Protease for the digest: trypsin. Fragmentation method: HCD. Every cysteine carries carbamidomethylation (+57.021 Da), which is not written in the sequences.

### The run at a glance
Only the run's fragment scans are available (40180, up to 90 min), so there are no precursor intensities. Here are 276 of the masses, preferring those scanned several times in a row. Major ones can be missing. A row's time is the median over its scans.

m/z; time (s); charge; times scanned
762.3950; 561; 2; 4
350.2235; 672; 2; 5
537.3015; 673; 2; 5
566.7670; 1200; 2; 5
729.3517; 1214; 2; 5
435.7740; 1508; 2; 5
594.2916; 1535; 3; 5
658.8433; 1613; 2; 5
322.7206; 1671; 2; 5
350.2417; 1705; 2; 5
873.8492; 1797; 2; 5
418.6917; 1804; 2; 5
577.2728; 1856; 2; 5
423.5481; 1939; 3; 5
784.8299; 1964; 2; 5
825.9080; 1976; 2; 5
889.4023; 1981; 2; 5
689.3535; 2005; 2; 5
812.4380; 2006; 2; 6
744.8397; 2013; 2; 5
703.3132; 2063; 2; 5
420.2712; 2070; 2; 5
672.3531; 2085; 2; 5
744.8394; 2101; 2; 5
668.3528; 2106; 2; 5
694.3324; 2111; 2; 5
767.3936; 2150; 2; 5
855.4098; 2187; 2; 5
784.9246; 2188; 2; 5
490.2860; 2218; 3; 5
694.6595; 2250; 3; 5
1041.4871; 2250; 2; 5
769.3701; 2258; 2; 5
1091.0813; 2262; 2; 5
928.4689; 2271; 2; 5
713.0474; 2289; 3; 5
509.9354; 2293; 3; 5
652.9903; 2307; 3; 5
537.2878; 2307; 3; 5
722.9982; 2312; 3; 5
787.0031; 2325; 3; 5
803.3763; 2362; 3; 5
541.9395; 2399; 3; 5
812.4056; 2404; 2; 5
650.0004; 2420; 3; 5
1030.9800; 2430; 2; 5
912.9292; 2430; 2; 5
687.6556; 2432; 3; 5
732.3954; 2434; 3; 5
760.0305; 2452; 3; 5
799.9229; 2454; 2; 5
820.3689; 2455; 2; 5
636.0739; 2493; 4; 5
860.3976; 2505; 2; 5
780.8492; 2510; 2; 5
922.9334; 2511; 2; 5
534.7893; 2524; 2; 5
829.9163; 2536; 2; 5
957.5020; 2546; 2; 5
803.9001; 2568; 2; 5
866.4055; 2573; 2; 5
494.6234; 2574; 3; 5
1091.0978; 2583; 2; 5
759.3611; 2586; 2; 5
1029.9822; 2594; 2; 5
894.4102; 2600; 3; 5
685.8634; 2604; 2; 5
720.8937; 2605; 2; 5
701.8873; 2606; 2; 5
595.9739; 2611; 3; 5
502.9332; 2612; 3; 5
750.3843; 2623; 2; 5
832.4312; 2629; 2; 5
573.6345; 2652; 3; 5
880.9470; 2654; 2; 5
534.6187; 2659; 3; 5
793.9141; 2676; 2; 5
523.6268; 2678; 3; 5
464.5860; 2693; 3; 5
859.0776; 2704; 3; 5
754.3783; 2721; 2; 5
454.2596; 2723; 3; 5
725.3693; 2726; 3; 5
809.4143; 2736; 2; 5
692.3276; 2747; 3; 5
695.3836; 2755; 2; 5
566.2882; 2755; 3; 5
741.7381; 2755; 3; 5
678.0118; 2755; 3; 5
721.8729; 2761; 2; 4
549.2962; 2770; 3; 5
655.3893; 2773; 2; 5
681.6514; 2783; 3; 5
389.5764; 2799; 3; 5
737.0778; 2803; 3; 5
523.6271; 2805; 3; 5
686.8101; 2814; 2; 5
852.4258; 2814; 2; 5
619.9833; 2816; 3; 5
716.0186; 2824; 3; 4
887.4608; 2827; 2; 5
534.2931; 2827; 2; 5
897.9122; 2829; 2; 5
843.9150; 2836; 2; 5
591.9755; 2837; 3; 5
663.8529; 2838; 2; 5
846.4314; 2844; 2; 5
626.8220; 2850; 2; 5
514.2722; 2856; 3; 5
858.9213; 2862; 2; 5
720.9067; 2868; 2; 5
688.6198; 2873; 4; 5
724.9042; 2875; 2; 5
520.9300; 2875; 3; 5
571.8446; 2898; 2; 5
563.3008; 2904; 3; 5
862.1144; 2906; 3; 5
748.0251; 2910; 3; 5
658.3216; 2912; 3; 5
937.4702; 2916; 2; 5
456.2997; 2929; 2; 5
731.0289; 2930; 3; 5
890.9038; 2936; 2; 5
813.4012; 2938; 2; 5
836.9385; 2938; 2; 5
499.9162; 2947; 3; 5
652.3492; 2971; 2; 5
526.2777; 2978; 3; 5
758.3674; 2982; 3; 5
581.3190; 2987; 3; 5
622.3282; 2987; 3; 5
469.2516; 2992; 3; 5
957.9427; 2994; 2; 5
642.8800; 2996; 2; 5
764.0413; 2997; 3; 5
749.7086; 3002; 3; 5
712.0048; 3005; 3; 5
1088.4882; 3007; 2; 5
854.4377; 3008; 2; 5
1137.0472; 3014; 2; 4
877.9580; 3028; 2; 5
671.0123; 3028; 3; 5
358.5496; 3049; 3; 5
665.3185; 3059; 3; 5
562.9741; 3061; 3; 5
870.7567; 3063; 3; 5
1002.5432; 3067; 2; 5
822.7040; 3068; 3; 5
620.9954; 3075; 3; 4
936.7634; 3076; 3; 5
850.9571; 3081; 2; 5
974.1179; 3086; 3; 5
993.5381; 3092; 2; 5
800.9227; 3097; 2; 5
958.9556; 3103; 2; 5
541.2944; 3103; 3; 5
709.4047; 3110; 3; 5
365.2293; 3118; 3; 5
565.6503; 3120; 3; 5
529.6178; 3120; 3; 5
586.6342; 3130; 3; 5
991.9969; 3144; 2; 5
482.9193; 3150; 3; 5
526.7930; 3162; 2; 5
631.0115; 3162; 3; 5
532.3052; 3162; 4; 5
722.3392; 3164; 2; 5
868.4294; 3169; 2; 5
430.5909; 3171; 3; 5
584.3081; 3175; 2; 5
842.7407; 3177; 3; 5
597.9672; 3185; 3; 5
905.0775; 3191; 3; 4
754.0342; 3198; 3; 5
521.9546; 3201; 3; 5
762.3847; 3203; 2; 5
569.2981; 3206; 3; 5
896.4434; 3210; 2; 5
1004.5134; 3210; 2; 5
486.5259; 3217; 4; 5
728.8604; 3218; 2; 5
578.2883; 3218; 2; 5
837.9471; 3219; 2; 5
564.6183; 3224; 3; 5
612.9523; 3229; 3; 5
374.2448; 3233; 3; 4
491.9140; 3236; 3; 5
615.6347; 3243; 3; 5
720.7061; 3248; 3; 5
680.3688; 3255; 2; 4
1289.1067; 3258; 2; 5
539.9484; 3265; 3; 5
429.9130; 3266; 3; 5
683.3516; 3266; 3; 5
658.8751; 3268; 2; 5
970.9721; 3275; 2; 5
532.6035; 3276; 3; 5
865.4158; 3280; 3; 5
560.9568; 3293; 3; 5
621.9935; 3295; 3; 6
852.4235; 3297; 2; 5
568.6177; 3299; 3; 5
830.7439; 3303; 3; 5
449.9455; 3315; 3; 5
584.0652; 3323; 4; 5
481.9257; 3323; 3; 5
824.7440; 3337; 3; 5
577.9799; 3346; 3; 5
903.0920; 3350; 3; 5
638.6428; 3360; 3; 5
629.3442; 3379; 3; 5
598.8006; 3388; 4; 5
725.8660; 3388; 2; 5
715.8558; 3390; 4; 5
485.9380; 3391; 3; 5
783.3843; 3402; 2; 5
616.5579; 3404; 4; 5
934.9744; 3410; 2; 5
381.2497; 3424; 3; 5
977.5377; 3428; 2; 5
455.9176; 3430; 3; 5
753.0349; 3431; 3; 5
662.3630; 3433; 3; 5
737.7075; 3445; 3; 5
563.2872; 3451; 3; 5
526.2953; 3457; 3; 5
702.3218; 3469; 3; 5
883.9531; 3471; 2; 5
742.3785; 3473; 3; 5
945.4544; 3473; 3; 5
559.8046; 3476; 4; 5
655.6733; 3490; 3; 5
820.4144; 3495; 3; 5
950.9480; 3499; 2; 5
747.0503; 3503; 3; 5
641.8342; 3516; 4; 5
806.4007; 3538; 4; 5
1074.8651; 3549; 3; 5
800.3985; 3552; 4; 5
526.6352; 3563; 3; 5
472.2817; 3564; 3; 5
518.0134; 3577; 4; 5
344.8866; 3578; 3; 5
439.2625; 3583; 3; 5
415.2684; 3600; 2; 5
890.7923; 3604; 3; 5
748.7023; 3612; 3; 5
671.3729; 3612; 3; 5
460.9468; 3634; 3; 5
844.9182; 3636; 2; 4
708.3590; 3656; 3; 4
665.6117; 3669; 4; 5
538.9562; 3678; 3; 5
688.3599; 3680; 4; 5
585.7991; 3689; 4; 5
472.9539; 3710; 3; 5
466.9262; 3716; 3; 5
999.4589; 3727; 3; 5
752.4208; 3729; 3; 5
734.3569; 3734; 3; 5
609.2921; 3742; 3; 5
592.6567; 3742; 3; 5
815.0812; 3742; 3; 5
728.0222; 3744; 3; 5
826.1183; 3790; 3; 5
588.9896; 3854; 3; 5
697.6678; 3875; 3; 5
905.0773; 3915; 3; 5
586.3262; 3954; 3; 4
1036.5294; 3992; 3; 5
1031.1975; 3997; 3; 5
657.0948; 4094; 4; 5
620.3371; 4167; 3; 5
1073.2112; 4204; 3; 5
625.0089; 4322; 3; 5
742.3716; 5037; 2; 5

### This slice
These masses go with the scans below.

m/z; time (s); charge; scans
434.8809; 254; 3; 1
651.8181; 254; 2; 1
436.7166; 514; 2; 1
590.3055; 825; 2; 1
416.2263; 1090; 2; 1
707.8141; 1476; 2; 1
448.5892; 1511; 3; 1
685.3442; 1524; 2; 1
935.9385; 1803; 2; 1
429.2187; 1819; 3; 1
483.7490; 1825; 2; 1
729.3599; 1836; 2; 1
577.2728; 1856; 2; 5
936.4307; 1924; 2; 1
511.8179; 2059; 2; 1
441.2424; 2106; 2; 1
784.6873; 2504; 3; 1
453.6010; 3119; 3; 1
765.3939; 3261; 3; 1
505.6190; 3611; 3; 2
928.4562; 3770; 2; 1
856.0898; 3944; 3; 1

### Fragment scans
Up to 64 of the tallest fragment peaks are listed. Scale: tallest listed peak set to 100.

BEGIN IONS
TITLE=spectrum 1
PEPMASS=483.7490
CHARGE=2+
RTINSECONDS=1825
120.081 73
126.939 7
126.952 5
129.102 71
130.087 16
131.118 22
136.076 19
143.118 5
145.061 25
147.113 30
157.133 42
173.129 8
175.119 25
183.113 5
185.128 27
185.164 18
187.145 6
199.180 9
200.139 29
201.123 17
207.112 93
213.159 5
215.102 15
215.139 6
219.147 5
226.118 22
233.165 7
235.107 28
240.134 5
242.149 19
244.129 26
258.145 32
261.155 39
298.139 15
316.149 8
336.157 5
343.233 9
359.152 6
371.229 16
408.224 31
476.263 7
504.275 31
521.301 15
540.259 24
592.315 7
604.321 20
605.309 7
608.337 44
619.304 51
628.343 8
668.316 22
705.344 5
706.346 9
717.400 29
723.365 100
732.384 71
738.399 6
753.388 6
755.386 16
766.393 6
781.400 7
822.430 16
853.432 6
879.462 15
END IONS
Sequences that fit:
#1 SGVDSLFNK [99%]
Explained peaks: F immonium at 120.081 | y1-H2O at 129.102 | y1-NH3 at 130.087 | b2 at 145.061 | y1 at 147.113 | b3-H2O at 226.118 | b3 at 244.129 | y2 at 261.155 | DSL-H2O internal at 298.139 | DSL internal at 316.149 | b4 at 359.152 | y3 at 408.224 | y4-NH3 at 504.275 | y4 at 521.301 | y5 at 608.337 | y6-H2O at 705.344 | b7 at 706.346 | y6 at 723.365 | y7 at 822.430 | y8 at 879.462

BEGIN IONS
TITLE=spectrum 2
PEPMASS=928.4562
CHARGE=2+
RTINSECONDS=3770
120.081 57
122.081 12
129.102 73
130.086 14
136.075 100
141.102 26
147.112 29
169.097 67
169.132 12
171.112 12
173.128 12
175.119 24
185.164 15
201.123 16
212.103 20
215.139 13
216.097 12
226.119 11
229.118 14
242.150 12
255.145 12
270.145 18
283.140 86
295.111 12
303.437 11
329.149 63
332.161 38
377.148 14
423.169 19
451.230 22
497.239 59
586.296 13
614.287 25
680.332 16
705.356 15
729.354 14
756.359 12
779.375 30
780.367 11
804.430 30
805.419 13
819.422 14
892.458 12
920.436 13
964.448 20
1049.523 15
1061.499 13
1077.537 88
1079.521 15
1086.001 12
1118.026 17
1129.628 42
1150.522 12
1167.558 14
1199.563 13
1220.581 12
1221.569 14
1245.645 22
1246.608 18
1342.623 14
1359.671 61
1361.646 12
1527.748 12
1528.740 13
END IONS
Sequences that fit:
#1 KYEGNLVCLPANPAYF [90%]
Explained peaks: F immonium at 120.081 | Y immonium at 136.075 | PAN internal at 283.140 | y2 at 329.149 | PAY internal at 332.161 | PANPA internal at 451.230 | y4 at 497.239 | b12++ at 680.332 | b6 at 705.356 | y7 at 779.375 | b7 at 804.430 | y8 at 892.458 | b8 at 964.448 | b9 at 1077.537 | b11 at 1245.645 | b12-NH3 at 1342.623 | b12 at 1359.671 | y12-NH3 at 1361.646 | b14 at 1527.748 | b14 isotope at 1528.740

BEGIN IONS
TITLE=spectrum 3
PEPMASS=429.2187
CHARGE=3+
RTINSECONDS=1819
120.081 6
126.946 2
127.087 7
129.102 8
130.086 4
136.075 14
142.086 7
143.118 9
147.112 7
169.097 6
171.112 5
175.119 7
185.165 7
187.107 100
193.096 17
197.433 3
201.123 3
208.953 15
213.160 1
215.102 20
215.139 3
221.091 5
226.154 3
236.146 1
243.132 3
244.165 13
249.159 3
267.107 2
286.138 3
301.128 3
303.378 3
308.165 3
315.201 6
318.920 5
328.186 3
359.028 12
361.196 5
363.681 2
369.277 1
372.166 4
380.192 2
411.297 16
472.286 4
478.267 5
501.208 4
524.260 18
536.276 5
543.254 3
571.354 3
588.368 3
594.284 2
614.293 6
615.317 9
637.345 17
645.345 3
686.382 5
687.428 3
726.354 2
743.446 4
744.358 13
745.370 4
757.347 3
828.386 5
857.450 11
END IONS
Sequences that fit:
#1 DVDVIEHYAPK [99%]
Explained peaks: y1-H2O at 129.102 | y1-NH3 at 130.086 | Y immonium at 136.075 | y1 at 147.112 | AP internal at 169.097 | VI-CO internal at 185.165 | a2 at 187.107 | VI internal at 213.160 | b2 at 215.102 | IE-CO internal at 215.139 | y2-H2O at 226.154 | IE internal at 243.132 | y2 at 244.165 | EH internal at 267.107 | HY internal at 301.128 | y5++ at 308.165 | y3 at 315.201 | DVI internal at 328.186 | y6-H2O++ at 363.681 | HYA internal at 372.166 | IEH internal at 380.192 | y4 at 478.267 | EHYA internal at 501.208 | y9++ at 536.276 | IEHY internal at 543.254 | y5 at 615.317 | y6-H2O at 726.354 | y6 at 744.358 | y7 at 857.450

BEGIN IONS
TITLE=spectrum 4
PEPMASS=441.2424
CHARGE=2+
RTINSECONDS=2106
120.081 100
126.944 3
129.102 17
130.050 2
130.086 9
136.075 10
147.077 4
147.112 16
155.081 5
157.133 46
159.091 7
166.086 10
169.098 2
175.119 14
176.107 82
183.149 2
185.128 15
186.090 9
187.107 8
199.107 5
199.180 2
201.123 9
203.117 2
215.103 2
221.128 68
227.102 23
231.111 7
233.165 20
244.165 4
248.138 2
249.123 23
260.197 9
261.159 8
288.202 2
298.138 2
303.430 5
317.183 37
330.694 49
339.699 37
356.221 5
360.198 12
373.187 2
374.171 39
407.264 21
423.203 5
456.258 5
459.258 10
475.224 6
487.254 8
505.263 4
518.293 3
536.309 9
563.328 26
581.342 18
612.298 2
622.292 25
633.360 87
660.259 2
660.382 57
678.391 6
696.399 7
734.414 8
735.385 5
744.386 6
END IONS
Sequences that fit:
#1 FTPEFLK [99%]
Explained peaks: F immonium at 120.081 | y1-H2O at 129.102 | y1-NH3 at 130.086 | y1 at 147.112 | TP internal at 199.107 | a2 at 221.128 | PE internal at 227.102 | b2-H2O at 231.111 | FL-CO internal at 233.165 | b2 at 249.123 | y2 at 260.197 | FL internal at 261.159 | y5++ at 317.183 | PEF internal at 374.171 | y3 at 407.264 | b4 at 475.224 | PEFL internal at 487.254 | y4-H2O at 518.293 | y4 at 536.309 | b5 at 622.292 | y5 at 633.360 | y6 at 734.414 | b6 at 735.385

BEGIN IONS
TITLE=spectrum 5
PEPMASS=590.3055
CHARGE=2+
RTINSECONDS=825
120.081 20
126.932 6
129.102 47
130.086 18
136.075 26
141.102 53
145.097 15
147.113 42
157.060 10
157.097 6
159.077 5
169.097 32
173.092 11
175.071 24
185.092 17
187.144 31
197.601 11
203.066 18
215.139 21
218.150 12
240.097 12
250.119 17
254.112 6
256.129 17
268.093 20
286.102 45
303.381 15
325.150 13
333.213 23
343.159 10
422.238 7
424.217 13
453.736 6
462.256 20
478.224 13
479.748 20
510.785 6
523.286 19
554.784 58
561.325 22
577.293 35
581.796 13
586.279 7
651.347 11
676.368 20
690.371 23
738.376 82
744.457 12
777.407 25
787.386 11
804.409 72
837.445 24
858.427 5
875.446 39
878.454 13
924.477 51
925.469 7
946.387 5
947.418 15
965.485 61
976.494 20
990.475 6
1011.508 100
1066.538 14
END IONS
Sequences that fit:
#1 APSSVSQTGFAK [99%]
Explained peaks: F immonium at 120.081 | y1-H2O at 129.102 | y1-NH3 at 130.086 | a2 at 141.102 | y1 at 147.113 | SS-H2O internal at 157.060 | PS-CO internal at 157.097 | TG internal at 159.077 | b2 at 169.097 | SS internal at 175.071 | PS internal at 185.092 | y2 at 218.150 | b3 at 256.129 | b4-H2O at 325.150 | b4 at 343.159 | y4 at 422.238 | b5-H2O at 424.217 | y9-H2O++ at 453.736 | y5 at 523.286 | y11++ at 554.784 | PSSVSQ internal at 586.279 | y6 at 651.347 | y7 at 738.376 | y8 at 837.445 | y9 at 924.477 | y10 at 1011.508

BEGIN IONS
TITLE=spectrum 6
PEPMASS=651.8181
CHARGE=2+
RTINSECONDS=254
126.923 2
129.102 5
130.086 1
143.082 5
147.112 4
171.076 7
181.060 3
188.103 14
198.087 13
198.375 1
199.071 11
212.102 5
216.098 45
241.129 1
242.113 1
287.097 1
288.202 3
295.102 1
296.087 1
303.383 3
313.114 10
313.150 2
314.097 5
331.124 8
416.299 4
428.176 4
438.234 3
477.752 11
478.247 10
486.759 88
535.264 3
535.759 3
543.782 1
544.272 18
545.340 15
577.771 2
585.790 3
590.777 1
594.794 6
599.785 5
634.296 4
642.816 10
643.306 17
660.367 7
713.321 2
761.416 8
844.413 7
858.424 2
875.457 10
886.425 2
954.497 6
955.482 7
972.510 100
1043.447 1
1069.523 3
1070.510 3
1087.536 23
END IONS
Sequences that fit:
#1 NTDPNTDERLK [99%]
Explained peaks: y1-H2O at 129.102 | y1-NH3 at 130.086 | y1 at 147.112 | a2 at 188.103 | b2-H2O at 198.087 | b2-NH3 at 199.071 | PN internal at 212.102 | b2 at 216.098 | b3-H2O at 313.114 | PNT internal at 313.150 | b3-NH3 at 314.097 | b3 at 331.124 | y3 at 416.299 | b4 at 428.176 | y7++ at 438.234 | y8-H2O++ at 477.752 | y8-NH3++ at 478.247 | y8++ at 486.759 | y9-H2O++ at 535.264 | y9-NH3++ at 535.759 | y9++ at 544.272 | y4 at 545.340 | y10-H2O++ at 585.790 | y10++ at 594.794 | prec-H2O++ at 642.816 | prec-NH3++ at 643.306 | y5 at 660.367 | PNTDER internal at 713.321 | y6 at 761.416 | y7-NH3 at 858.424 | y7 at 875.457 | y8-H2O at 954.497 | y8-NH3 at 955.482 | y8 at 972.510 | b9 at 1043.447 | y9-H2O at 1069.523 | y9-NH3 at 1070.510 | y9 at 1087.536

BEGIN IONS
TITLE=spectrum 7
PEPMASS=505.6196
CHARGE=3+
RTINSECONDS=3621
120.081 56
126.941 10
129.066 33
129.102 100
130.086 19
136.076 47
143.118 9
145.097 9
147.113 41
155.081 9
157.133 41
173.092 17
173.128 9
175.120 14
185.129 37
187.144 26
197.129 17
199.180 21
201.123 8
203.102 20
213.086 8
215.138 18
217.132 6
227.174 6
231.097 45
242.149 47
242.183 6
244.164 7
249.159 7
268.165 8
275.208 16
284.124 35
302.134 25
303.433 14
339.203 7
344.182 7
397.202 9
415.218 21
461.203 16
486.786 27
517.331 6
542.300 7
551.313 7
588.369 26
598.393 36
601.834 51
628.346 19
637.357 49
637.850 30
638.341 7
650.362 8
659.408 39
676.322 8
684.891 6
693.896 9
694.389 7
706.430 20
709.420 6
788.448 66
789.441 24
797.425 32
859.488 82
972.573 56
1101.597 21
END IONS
Sequences that fit:
#1 GALATELAEAAELKK [99%]
Explained peaks: b2 at 129.066 | y1-H2O at 129.102 | y1-NH3 at 130.086 | AT-CO internal at 145.097 | y1 at 147.113 | AT-H2O internal at 155.081 | AL-CO internal at 157.133 | AT internal at 173.092 | AL internal at 185.129 | TE-CO internal at 203.102 | TE-H2O internal at 213.086 | TE internal at 231.097 | b3 at 242.149 | y2 at 275.208 | ATE-H2O internal at 284.124 | ATE internal at 302.134 | TEL internal at 344.182 | LATE internal at 415.218 | y9++ at 486.786 | y4 at 517.331 | y10-H2O++ at 542.300 | y10++ at 551.313 | y5 at 588.369 | y11++ at 601.834 | y12-H2O++ at 628.346 | y12++ at 637.357 | b7-H2O at 638.341 | y6 at 659.408 | y13-H2O++ at 684.891 | y13++ at 693.896 | y7 at 788.448 | y8 at 859.488 | y9 at 972.573 | y10 at 1101.597

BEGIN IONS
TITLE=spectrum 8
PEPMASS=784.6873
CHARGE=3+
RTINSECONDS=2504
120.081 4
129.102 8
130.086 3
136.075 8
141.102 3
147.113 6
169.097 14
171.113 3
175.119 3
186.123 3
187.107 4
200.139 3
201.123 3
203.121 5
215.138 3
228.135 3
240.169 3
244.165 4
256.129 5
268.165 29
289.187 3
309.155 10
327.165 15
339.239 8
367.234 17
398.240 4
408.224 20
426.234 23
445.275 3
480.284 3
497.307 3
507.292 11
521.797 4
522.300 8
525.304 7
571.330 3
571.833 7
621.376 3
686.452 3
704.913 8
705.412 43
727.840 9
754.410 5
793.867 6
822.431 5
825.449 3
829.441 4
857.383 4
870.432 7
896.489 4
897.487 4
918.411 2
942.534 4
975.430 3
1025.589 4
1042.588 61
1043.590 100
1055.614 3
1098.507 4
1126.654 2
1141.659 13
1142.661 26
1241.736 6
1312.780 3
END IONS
Sequences that fit:
#1 SSNLDTM[+15.9949]PDDEFLPDRPEEK as its M+1 isotope [40%]
Explained peaks: F immonium at 120.081 | y1-H2O at 129.102 | y1-NH3 at 130.086 | y1 at 147.113 | y13++ at 793.867 | y7 at 870.432 | y16++ at 975.430

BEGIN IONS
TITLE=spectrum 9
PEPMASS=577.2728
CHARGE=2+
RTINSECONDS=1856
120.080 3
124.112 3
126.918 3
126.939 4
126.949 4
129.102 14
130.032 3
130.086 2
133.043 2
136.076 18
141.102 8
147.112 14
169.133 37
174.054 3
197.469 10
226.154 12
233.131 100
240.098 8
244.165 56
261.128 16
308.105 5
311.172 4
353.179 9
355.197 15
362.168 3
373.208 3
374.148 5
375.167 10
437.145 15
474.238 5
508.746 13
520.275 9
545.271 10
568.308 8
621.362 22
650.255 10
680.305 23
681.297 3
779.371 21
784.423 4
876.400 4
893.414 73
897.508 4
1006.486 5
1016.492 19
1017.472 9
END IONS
Sequences that fit:
#1 M[+15.9949]INVCFEPK [99%]
Explained peaks: F immonium at 120.080 | y1-H2O at 129.102 | y1-NH3 at 130.086 | C(cam) immonium at 133.043 | y1 at 147.112 | y2-H2O at 226.154 | a2 at 233.131 | y2 at 244.165 | b2 at 261.128 | CF internal at 308.105 | b3-CH4SO at 311.172 | y3-H2O at 355.197 | y3 at 373.208 | NVC internal at 374.148 | b3 at 375.167 | CFE internal at 437.145 | b4 at 474.238 | y4 at 520.275 | prec-CH4SO++ at 545.271 | y5 at 680.305 | y6 at 779.371 | y7 at 893.414

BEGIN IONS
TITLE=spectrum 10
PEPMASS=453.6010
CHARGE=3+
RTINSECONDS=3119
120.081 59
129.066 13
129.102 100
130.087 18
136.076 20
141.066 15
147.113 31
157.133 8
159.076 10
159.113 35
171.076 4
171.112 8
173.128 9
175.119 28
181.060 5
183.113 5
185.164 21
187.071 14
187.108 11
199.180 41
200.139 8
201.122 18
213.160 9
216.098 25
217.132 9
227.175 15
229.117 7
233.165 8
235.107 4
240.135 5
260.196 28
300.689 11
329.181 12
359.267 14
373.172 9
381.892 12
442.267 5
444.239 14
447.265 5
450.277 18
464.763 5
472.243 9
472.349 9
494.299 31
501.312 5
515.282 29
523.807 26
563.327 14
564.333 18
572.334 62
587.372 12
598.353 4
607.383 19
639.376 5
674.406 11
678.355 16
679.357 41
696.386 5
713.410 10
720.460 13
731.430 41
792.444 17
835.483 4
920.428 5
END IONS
Sequences that fit:
#1 SVKEALGSDIVLK [99%]
Explained peaks: y1-H2O at 129.102 | y1-NH3 at 130.087 | y1 at 147.113 | a2 at 159.113 | b2 at 187.108 | y2 at 260.196 | KEA internal at 329.181 | y3 at 359.267 | LGSD internal at 373.172 | KEAL internal at 442.267 | b4 at 444.239 | y4 at 472.349 | b5 at 515.282 | y5 at 587.372 | y6 at 674.406 | y7-H2O at 713.410 | y7 at 731.430

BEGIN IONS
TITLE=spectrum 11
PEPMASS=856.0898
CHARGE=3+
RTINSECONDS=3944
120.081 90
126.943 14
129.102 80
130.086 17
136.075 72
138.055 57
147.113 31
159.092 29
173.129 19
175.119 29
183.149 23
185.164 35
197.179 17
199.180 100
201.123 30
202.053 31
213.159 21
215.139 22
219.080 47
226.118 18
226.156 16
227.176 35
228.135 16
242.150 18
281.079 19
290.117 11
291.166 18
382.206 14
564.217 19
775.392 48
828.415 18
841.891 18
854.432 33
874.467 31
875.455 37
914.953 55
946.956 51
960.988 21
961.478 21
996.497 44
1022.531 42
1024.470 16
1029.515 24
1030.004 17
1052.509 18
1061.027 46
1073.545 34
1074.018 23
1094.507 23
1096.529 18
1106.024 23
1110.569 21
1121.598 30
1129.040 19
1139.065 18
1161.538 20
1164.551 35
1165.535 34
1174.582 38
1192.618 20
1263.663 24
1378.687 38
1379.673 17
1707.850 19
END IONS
Sequences that fit:
#1 AM[+15.9949]AGVEANVDTIDAAVSEFKDLQR [99%]
Explained peaks: F immonium at 120.081 | y1 at 175.119 | b2 at 219.080 | b3-CH4SO at 226.118 | AGV internal at 228.135 | AAV internal at 242.150 | b3 at 290.117 | b5-CH4SO at 382.206 | y15++ at 854.432 | y17++ at 960.988 | y18++ at 996.497 | y8 at 1022.531 | y19-NH3++ at 1052.509 | y19++ at 1061.027 | y20++ at 1110.569 | y9 at 1121.598 | y21++ at 1139.065 | y22++ at 1174.582 | y10 at 1192.618 | y11 at 1263.663 | y12 at 1378.687 | y15 at 1707.850

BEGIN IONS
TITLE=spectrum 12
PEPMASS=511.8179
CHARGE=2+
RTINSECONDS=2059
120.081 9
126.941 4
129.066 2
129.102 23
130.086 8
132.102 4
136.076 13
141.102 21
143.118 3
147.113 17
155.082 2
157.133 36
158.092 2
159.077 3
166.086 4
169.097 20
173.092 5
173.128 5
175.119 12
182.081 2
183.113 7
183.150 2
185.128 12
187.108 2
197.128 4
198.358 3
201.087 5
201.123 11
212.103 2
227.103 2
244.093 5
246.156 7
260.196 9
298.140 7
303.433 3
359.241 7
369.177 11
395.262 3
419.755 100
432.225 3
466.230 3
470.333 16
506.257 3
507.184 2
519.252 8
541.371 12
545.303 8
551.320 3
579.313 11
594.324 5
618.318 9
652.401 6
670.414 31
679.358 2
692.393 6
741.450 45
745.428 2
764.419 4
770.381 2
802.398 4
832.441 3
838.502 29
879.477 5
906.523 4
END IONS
Sequences that fit:
#1 ALPAEAPILK [98%]
Explained peaks: y1-H2O at 129.102 | y1-NH3 at 130.086 | PA-CO internal at 141.102 | y1 at 147.113 | a2 at 157.133 | PA internal at 169.097 | AE-CO internal at 173.092 | b2 at 185.128 | AE internal at 201.087 | y2 at 260.196 | PAE internal at 298.140 | PAEA internal at 369.177 | APIL internal at 395.262 | y8++ at 419.755 | PAEAP internal at 466.230 | y4 at 470.333 | y5 at 541.371 | PAEAPI internal at 579.313 | y6-H2O at 652.401 | y6 at 670.414 | y7 at 741.450 | b8-H2O at 745.428 | y8 at 838.502

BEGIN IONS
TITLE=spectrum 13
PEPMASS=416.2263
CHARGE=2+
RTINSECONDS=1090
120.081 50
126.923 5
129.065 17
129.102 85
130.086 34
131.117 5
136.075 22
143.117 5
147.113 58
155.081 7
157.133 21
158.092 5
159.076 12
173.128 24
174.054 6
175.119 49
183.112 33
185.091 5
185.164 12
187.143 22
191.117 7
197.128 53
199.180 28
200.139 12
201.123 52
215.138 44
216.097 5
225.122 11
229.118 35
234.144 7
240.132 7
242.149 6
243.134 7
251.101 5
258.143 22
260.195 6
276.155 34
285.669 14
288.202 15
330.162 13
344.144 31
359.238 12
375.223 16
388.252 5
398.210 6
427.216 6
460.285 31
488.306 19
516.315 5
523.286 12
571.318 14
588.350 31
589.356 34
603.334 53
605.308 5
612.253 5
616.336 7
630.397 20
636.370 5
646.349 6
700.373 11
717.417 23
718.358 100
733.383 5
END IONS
Sequences that fit:
#1 LDDLVEK [99%]
Explained peaks: y1-H2O at 129.102 | y1-NH3 at 130.086 | y1 at 147.113 | a2 at 201.123 | b2 at 229.118 | y2-H2O at 258.143 | y2 at 276.155 | b3 at 344.144 | y3 at 375.223 | y4 at 488.306 | y5 at 603.334 | y6 at 718.358

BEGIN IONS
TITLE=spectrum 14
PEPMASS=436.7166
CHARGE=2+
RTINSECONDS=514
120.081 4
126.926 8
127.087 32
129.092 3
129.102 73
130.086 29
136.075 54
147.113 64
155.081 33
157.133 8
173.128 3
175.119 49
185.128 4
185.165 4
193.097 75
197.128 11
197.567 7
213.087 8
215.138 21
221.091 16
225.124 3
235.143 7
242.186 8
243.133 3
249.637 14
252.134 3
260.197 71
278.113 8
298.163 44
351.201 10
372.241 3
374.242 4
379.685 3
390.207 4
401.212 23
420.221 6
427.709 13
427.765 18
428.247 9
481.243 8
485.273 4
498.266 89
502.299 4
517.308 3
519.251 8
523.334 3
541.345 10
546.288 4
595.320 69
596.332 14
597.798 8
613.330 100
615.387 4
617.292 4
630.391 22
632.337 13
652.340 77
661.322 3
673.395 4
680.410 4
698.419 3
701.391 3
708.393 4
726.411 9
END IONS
Sequences that fit:
#1 GYGPPPER [98%]
Explained peaks: GP-CO internal at 127.087 | Y immonium at 136.075 | GP internal at 155.081 | y1 at 175.119 | a2 at 193.097 | b2 at 221.091 | y4++ at 249.637 | GPP internal at 252.134 | b3 at 278.113 | y5++ at 298.163 | y3 at 401.212 | prec-H2O++ at 427.709 | y4-NH3 at 481.243 | y4 at 498.266 | y5 at 595.320 | y6 at 652.340

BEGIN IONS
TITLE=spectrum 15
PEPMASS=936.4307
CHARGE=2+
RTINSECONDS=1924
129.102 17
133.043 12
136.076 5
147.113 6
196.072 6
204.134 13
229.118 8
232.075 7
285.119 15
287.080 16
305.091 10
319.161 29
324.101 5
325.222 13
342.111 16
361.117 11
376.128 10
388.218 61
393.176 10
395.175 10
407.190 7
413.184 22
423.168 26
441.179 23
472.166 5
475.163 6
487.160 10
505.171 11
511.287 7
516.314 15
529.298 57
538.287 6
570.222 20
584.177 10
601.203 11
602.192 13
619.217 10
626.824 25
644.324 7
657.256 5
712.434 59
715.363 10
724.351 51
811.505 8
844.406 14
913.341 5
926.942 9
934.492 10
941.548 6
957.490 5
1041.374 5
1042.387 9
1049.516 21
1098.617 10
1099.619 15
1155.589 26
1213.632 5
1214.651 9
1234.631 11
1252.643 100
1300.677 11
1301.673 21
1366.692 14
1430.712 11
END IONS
Sequences that fit:
#1 GSCAENPPTIEADPIN[+0.9840]GK as its M+1 isotope [85%]
Explained peaks: y1-H2O at 129.102 | C(cam) immonium at 133.043 | y1 at 147.113 | y2 at 204.134 | IN[+0.9840] internal at 229.118 | CA internal at 232.075 | b3-H2O at 287.080 | b3 at 305.091 | y3 at 319.161 | CAE internal at 361.117 | b4 at 376.128 | CAEN internal at 475.163 | b5-H2O at 487.160 | b5 at 505.171 | y5 at 529.298 | PPTIE internal at 538.287 | b6-H2O at 601.203 | b6-NH3 at 602.192 | b6 at 619.217 | y12++ at 626.824 | y6 at 644.324 | y7 at 715.363 | y8 at 844.406 | y9 at 957.490 | y11 at 1155.589 | y12-H2O at 1234.631 | y12 at 1252.643 | y13 at 1366.692

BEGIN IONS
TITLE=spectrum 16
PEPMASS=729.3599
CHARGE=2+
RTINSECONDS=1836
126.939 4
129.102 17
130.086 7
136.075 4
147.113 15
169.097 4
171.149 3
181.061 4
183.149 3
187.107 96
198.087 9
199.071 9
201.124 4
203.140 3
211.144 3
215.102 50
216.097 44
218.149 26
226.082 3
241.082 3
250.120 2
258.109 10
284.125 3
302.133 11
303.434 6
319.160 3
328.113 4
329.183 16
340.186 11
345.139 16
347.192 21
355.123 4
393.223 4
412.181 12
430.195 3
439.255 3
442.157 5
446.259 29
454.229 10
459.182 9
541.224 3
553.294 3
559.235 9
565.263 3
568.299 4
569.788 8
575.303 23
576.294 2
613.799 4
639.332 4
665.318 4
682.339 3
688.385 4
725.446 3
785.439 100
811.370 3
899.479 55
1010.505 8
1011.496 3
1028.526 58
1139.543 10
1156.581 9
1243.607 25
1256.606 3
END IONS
Sequences that fit:
#1 DVSQENPIEVEAK [99%]
Explained peaks: y1-H2O at 129.102 | y1-NH3 at 130.086 | y1 at 147.113 | PI-CO internal at 183.149 | a2 at 187.107 | SQ-H2O internal at 198.087 | y2-NH3 at 201.124 | PI internal at 211.144 | b2 at 215.102 | SQ internal at 216.097 | y2 at 218.149 | QE internal at 258.109 | b3-H2O at 284.125 | b3 at 302.133 | y3-H2O at 329.183 | PIE internal at 340.186 | SQE internal at 345.139 | y3 at 347.192 | y7++ at 393.223 | b4-H2O at 412.181 | b4 at 430.195 | PIEV internal at 439.255 | y4 at 446.259 | ENPI internal at 454.229 | SQEN internal at 459.182 | b5-H2O at 541.224 | b5 at 559.235 | PIEVE internal at 568.299 | y10-H2O++ at 569.788 | y5 at 575.303 | y11-NH3++ at 613.799 | PIEVEA internal at 639.332 | y6 at 688.385 | y7 at 785.439 | y8 at 899.479 | y9-H2O at 1010.505 | y9-NH3 at 1011.496 | y9 at 1028.526 | y10 at 1156.581 | y11 at 1243.607

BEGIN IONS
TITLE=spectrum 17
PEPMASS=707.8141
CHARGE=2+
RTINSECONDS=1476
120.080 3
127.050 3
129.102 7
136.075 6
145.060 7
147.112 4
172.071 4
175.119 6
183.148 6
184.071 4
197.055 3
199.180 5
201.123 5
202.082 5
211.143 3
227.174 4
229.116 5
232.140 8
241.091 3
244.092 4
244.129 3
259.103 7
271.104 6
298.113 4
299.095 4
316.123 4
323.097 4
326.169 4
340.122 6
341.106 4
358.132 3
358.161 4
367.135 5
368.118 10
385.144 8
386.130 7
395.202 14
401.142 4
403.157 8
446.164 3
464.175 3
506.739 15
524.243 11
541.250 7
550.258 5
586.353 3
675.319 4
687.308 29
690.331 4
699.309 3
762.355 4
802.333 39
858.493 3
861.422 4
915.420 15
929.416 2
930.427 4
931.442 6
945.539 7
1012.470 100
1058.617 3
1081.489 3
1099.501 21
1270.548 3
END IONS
Sequences that fit:
#1 GSGNSPIDYEYGR [99%]
Explained peaks: b2-H2O at 127.050 | Y immonium at 136.075 | b2 at 145.060 | GN internal at 172.071 | y1 at 175.119 | PI-CO internal at 183.148 | b3-H2O at 184.071 | b3 at 202.082 | PI internal at 211.143 | y2 at 232.140 | SGN-H2O internal at 241.091 | SGN internal at 259.103 | b4-H2O at 298.113 | b4-NH3 at 299.095 | b4 at 316.123 | PID internal at 326.169 | b5-H2O at 385.144 | b5-NH3 at 386.130 | y3 at 395.202 | b5 at 403.157 | y8++ at 506.739 | y4 at 524.243 | y9-H2O++ at 541.250 | y9++ at 550.258 | y5 at 687.308 | y6 at 802.333 | y7 at 915.420 | y8 at 1012.470 | y9-H2O at 1081.489 | y9 at 1099.501
Probable second peptide in the scan: DLELSGSKPGATLK, 2+, precursor 708.39. Ions: y1 at 147.112 | b2 at 229.116 | b3 at 358.161 | y6 at 586.353 | y10 at 945.539 | y11 at 1058.617

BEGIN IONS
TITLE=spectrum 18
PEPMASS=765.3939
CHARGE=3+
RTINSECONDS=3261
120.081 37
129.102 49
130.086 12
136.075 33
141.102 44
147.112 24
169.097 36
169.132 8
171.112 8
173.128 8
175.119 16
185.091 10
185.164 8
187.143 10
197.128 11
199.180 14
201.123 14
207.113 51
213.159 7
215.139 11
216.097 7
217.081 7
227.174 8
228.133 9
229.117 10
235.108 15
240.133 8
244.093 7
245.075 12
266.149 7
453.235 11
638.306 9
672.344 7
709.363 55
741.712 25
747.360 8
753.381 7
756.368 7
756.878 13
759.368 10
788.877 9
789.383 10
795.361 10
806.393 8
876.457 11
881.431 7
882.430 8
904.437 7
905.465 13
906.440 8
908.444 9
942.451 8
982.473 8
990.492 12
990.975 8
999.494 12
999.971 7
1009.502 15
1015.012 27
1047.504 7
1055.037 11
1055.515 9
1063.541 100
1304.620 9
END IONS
Sequences that fit:
#1 APPPNLTDAIANVDSRGESIEK [90%]
Explained peaks: y1-H2O at 129.102 | y1-NH3 at 130.086 | a2 at 141.102 | y1 at 147.112 | b2 at 169.097 | b3 at 266.149 | y8++ at 453.235 | y13++ at 709.363 | y21+++ at 741.712 | b8-NH3 at 789.383 | b8 at 806.393 | y8 at 905.465 | y19++ at 1015.012 | y20-NH3++ at 1055.037 | y20++ at 1063.541 | y12 at 1304.620

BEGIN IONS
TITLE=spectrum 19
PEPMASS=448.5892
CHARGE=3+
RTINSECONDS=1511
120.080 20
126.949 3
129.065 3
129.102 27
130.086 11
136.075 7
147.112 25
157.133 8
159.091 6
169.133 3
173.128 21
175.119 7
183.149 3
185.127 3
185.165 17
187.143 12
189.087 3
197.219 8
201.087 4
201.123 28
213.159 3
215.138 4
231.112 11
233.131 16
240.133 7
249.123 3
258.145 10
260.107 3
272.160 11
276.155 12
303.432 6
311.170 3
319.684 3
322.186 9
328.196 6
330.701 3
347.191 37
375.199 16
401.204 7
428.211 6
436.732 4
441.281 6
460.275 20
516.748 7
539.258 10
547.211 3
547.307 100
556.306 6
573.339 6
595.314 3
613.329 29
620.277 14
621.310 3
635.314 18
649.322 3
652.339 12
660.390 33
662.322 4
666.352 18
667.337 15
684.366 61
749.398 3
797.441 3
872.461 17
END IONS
Sequences that fit:
#1 KQALDGAISLAEK [99%]
Explained peaks: b2-H2O++ at 120.080 | GA internal at 129.065 | y1-H2O at 129.102 | y1-NH3 at 130.086 | y1 at 147.112 | AL-CO internal at 157.133 | IS-CO internal at 173.128 | AL internal at 185.127 | AE internal at 201.087 | IS internal at 201.123 | b2-NH3 at 240.133 | y2-H2O at 258.145 | AIS internal at 272.160 | y2 at 276.155 | b3-NH3 at 311.170 | y6-NH3++ at 322.186 | b3 at 328.196 | y6++ at 330.701 | y3 at 347.191 | SLAE internal at 401.204 | QALD internal at 428.211 | b4 at 441.281 | y4 at 460.275 | y5 at 547.307 | b5 at 556.306 | b6-H2O at 595.314 | b6 at 613.329 | y6 at 660.390 | b7-H2O at 666.352 | b7-NH3 at 667.337 | b7 at 684.366

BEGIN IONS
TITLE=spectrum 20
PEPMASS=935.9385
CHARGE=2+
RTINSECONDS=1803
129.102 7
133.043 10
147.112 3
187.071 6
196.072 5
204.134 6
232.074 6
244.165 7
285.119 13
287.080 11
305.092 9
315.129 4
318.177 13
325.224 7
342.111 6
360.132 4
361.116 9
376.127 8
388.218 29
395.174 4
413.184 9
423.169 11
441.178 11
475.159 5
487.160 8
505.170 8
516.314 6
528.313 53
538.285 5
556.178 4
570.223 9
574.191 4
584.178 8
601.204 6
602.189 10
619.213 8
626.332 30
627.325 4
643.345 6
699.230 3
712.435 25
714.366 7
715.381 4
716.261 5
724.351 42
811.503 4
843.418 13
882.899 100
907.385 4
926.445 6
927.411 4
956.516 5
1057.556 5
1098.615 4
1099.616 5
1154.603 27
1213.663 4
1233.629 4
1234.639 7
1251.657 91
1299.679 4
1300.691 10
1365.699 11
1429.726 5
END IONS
Sequences that fit:
#1 GSCAENPPTIEADPINGK as its M+1 isotope [99%]
Explained peaks: y1-H2O at 129.102 | C(cam) immonium at 133.043 | y1 at 147.112 | AD internal at 187.071 | y2 at 204.134 | CA internal at 232.074 | b3-H2O at 287.080 | b3 at 305.092 | AEN internal at 315.129 | y3 at 318.177 | CAE internal at 361.116 | b4 at 376.127 | CAEN internal at 475.159 | b5-H2O at 487.160 | b5 at 505.170 | y5 at 528.313 | PPTIE internal at 538.285 | b6-H2O at 601.204 | b6-NH3 at 602.189 | b6 at 619.213 | y12++ at 626.332 | y6 at 643.345 | b7 at 716.261 | y8 at 843.418 | y10 at 1057.556 | y11 at 1154.603 | y12-NH3 at 1234.639 | y12 at 1251.657 | y13 at 1365.699

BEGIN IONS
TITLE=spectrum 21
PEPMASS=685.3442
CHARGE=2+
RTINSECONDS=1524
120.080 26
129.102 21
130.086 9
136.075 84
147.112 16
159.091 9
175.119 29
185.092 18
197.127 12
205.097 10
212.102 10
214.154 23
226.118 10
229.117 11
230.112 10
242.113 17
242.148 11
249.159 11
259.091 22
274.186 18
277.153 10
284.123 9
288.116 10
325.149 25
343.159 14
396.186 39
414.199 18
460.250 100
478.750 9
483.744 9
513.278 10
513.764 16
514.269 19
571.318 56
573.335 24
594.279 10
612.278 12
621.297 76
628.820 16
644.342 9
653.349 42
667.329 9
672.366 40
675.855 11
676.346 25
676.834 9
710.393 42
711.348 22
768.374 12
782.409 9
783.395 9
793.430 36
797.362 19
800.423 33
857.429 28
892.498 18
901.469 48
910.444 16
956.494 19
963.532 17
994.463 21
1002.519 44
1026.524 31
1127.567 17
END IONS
Sequences that fit:
#1 [+42.0106]-AAGTAVM[+15.9949]HLPSTR [90%]
Explained peaks: y1 at 175.119 | b2 at 185.092 | AGT-H2O internal at 212.102 | AGT internal at 230.112 | b3 at 242.113 | b4-H2O at 325.149 | b4 at 343.159 | b5-H2O at 396.186 | b5 at 414.199 | y4 at 460.250 | y8++ at 478.750 | y9++ at 514.269 | y5 at 573.335 | y12++ at 628.820 | prec-CH4SO++ at 653.349 | prec-H2O++ at 676.346 | prec-NH3++ at 676.834 | y6 at 710.393 | y7-CH4SO at 793.430 | b8 at 797.362 | y7 at 857.429 | y8-CH4SO at 892.498 | b9 at 910.444 | y8 at 956.494 | y9-CH4SO at 963.532

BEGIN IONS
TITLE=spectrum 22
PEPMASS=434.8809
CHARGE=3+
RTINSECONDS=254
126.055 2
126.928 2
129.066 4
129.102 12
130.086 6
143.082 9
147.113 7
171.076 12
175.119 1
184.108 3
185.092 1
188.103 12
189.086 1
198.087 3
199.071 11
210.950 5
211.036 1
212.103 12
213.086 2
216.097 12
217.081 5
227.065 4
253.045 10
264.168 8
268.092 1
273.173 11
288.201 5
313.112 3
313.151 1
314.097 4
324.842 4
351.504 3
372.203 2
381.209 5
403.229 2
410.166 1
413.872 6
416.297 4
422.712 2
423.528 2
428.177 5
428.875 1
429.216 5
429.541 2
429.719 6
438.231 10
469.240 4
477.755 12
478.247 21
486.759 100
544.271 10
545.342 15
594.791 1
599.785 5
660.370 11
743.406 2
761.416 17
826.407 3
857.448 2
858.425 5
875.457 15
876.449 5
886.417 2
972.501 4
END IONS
Same neutral mass as scan 6, at another charge and at about the same time. Shared peaks include that scan's y5, y6, y7, y7++, y8, y8++, y9++ and y10++.
Sequences that fit:
#1 NTDPNTDERLK [99%]
Explained peaks: y1-H2O at 129.102 | y1-NH3 at 130.086 | y1 at 147.113 | PN-CO internal at 184.108 | DP-CO internal at 185.092 | a2 at 188.103 | TD-CO internal at 189.086 | b2-H2O at 198.087 | b2-NH3 at 199.071 | PN internal at 212.103 | DP internal at 213.086 | b2 at 216.097 | TD internal at 217.081 | y4-H2O++ at 264.168 | y4++ at 273.173 | b3-H2O at 313.112 | PNT internal at 313.151 | b3-NH3 at 314.097 | y8+++ at 324.842 | y6-H2O++ at 372.203 | y6++ at 381.209 | b4-H2O at 410.166 | y3 at 416.297 | b4 at 428.177 | prec-H2O+++ at 428.875 | y7-NH3++ at 429.719 | y7++ at 438.231 | y8-H2O++ at 477.755 | y8-NH3++ at 478.247 | y8++ at 486.759 | y9++ at 544.271 | y4 at 545.342 | y10++ at 594.791 | y5 at 660.370 | y6-H2O at 743.406 | y6 at 761.416 | y7-H2O at 857.448 | y7-NH3 at 858.425 | y7 at 875.457 | y8 at 972.501

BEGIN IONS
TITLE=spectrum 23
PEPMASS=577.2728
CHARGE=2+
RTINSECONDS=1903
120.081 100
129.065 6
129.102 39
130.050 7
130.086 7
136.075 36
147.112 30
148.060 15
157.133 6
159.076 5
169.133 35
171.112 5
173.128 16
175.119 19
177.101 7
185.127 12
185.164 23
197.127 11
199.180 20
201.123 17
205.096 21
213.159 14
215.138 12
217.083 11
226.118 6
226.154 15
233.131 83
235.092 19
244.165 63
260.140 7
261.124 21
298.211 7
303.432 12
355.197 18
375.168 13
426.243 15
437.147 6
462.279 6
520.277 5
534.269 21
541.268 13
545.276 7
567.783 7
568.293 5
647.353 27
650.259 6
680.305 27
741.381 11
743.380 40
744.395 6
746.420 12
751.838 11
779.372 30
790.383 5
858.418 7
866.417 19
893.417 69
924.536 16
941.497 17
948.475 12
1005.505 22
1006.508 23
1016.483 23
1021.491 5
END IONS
The same precursor as scan 9. Recurring here: that scan's b2, b3, y1, y2, y4, y5, y6 and y7.
Sequences that fit:
#1 M[+15.9949]INVCFEPK [99%]
Explained peaks: F immonium at 120.081 | y1-H2O at 129.102 | y1-NH3 at 130.086 | y1 at 147.112 | b2-CH4SO at 197.127 | y2-H2O at 226.154 | a2 at 233.131 | y2 at 244.165 | b2 at 261.124 | y3-H2O at 355.197 | b3 at 375.168 | CFE internal at 437.147 | y4 at 520.277 | prec-CH4SO++ at 545.276 | y5 at 680.305 | y6 at 779.372 | y7 at 893.417 | y8 at 1006.508

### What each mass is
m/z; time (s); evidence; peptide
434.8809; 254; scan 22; NTDPNTDERLK
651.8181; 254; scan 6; NTDPNTDERLK
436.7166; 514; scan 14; GYGPPPER
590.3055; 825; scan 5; APSSVSQTGFAK
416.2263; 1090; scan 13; LDDLVEK
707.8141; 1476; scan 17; GSGNSPIDYEYGR
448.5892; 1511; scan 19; KQALDGAISLAEK
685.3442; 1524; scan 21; [+42.0106]-AAGTAVM[+15.9949]HLPSTR
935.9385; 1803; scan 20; GSCAENPPTIEADPINGK as its M+1 isotope
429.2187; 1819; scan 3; DVDVIEHYAPK
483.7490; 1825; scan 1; SGVDSLFNK
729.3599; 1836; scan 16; DVSQENPIEVEAK
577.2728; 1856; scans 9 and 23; M[+15.9949]INVCFEPK
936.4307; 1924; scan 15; GSCAENPPTIEADPIN[+0.9840]GK as its M+1 isotope
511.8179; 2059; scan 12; ALPAEAPILK
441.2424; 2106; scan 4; FTPEFLK
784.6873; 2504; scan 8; SSNLDTM[+15.9949]PDDEFLPDRPEEK as its M+1 isotope (only a guess)
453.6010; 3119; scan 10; SVKEALGSDIVLK
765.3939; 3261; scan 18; APPPNLTDAIANVDSRGESIEK
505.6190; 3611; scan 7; GALATELAEAAELKK
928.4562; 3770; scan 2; KYEGNLVCLPANPAYF
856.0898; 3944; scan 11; AM[+15.9949]AGVEANVDTIDAAVSEFKDLQR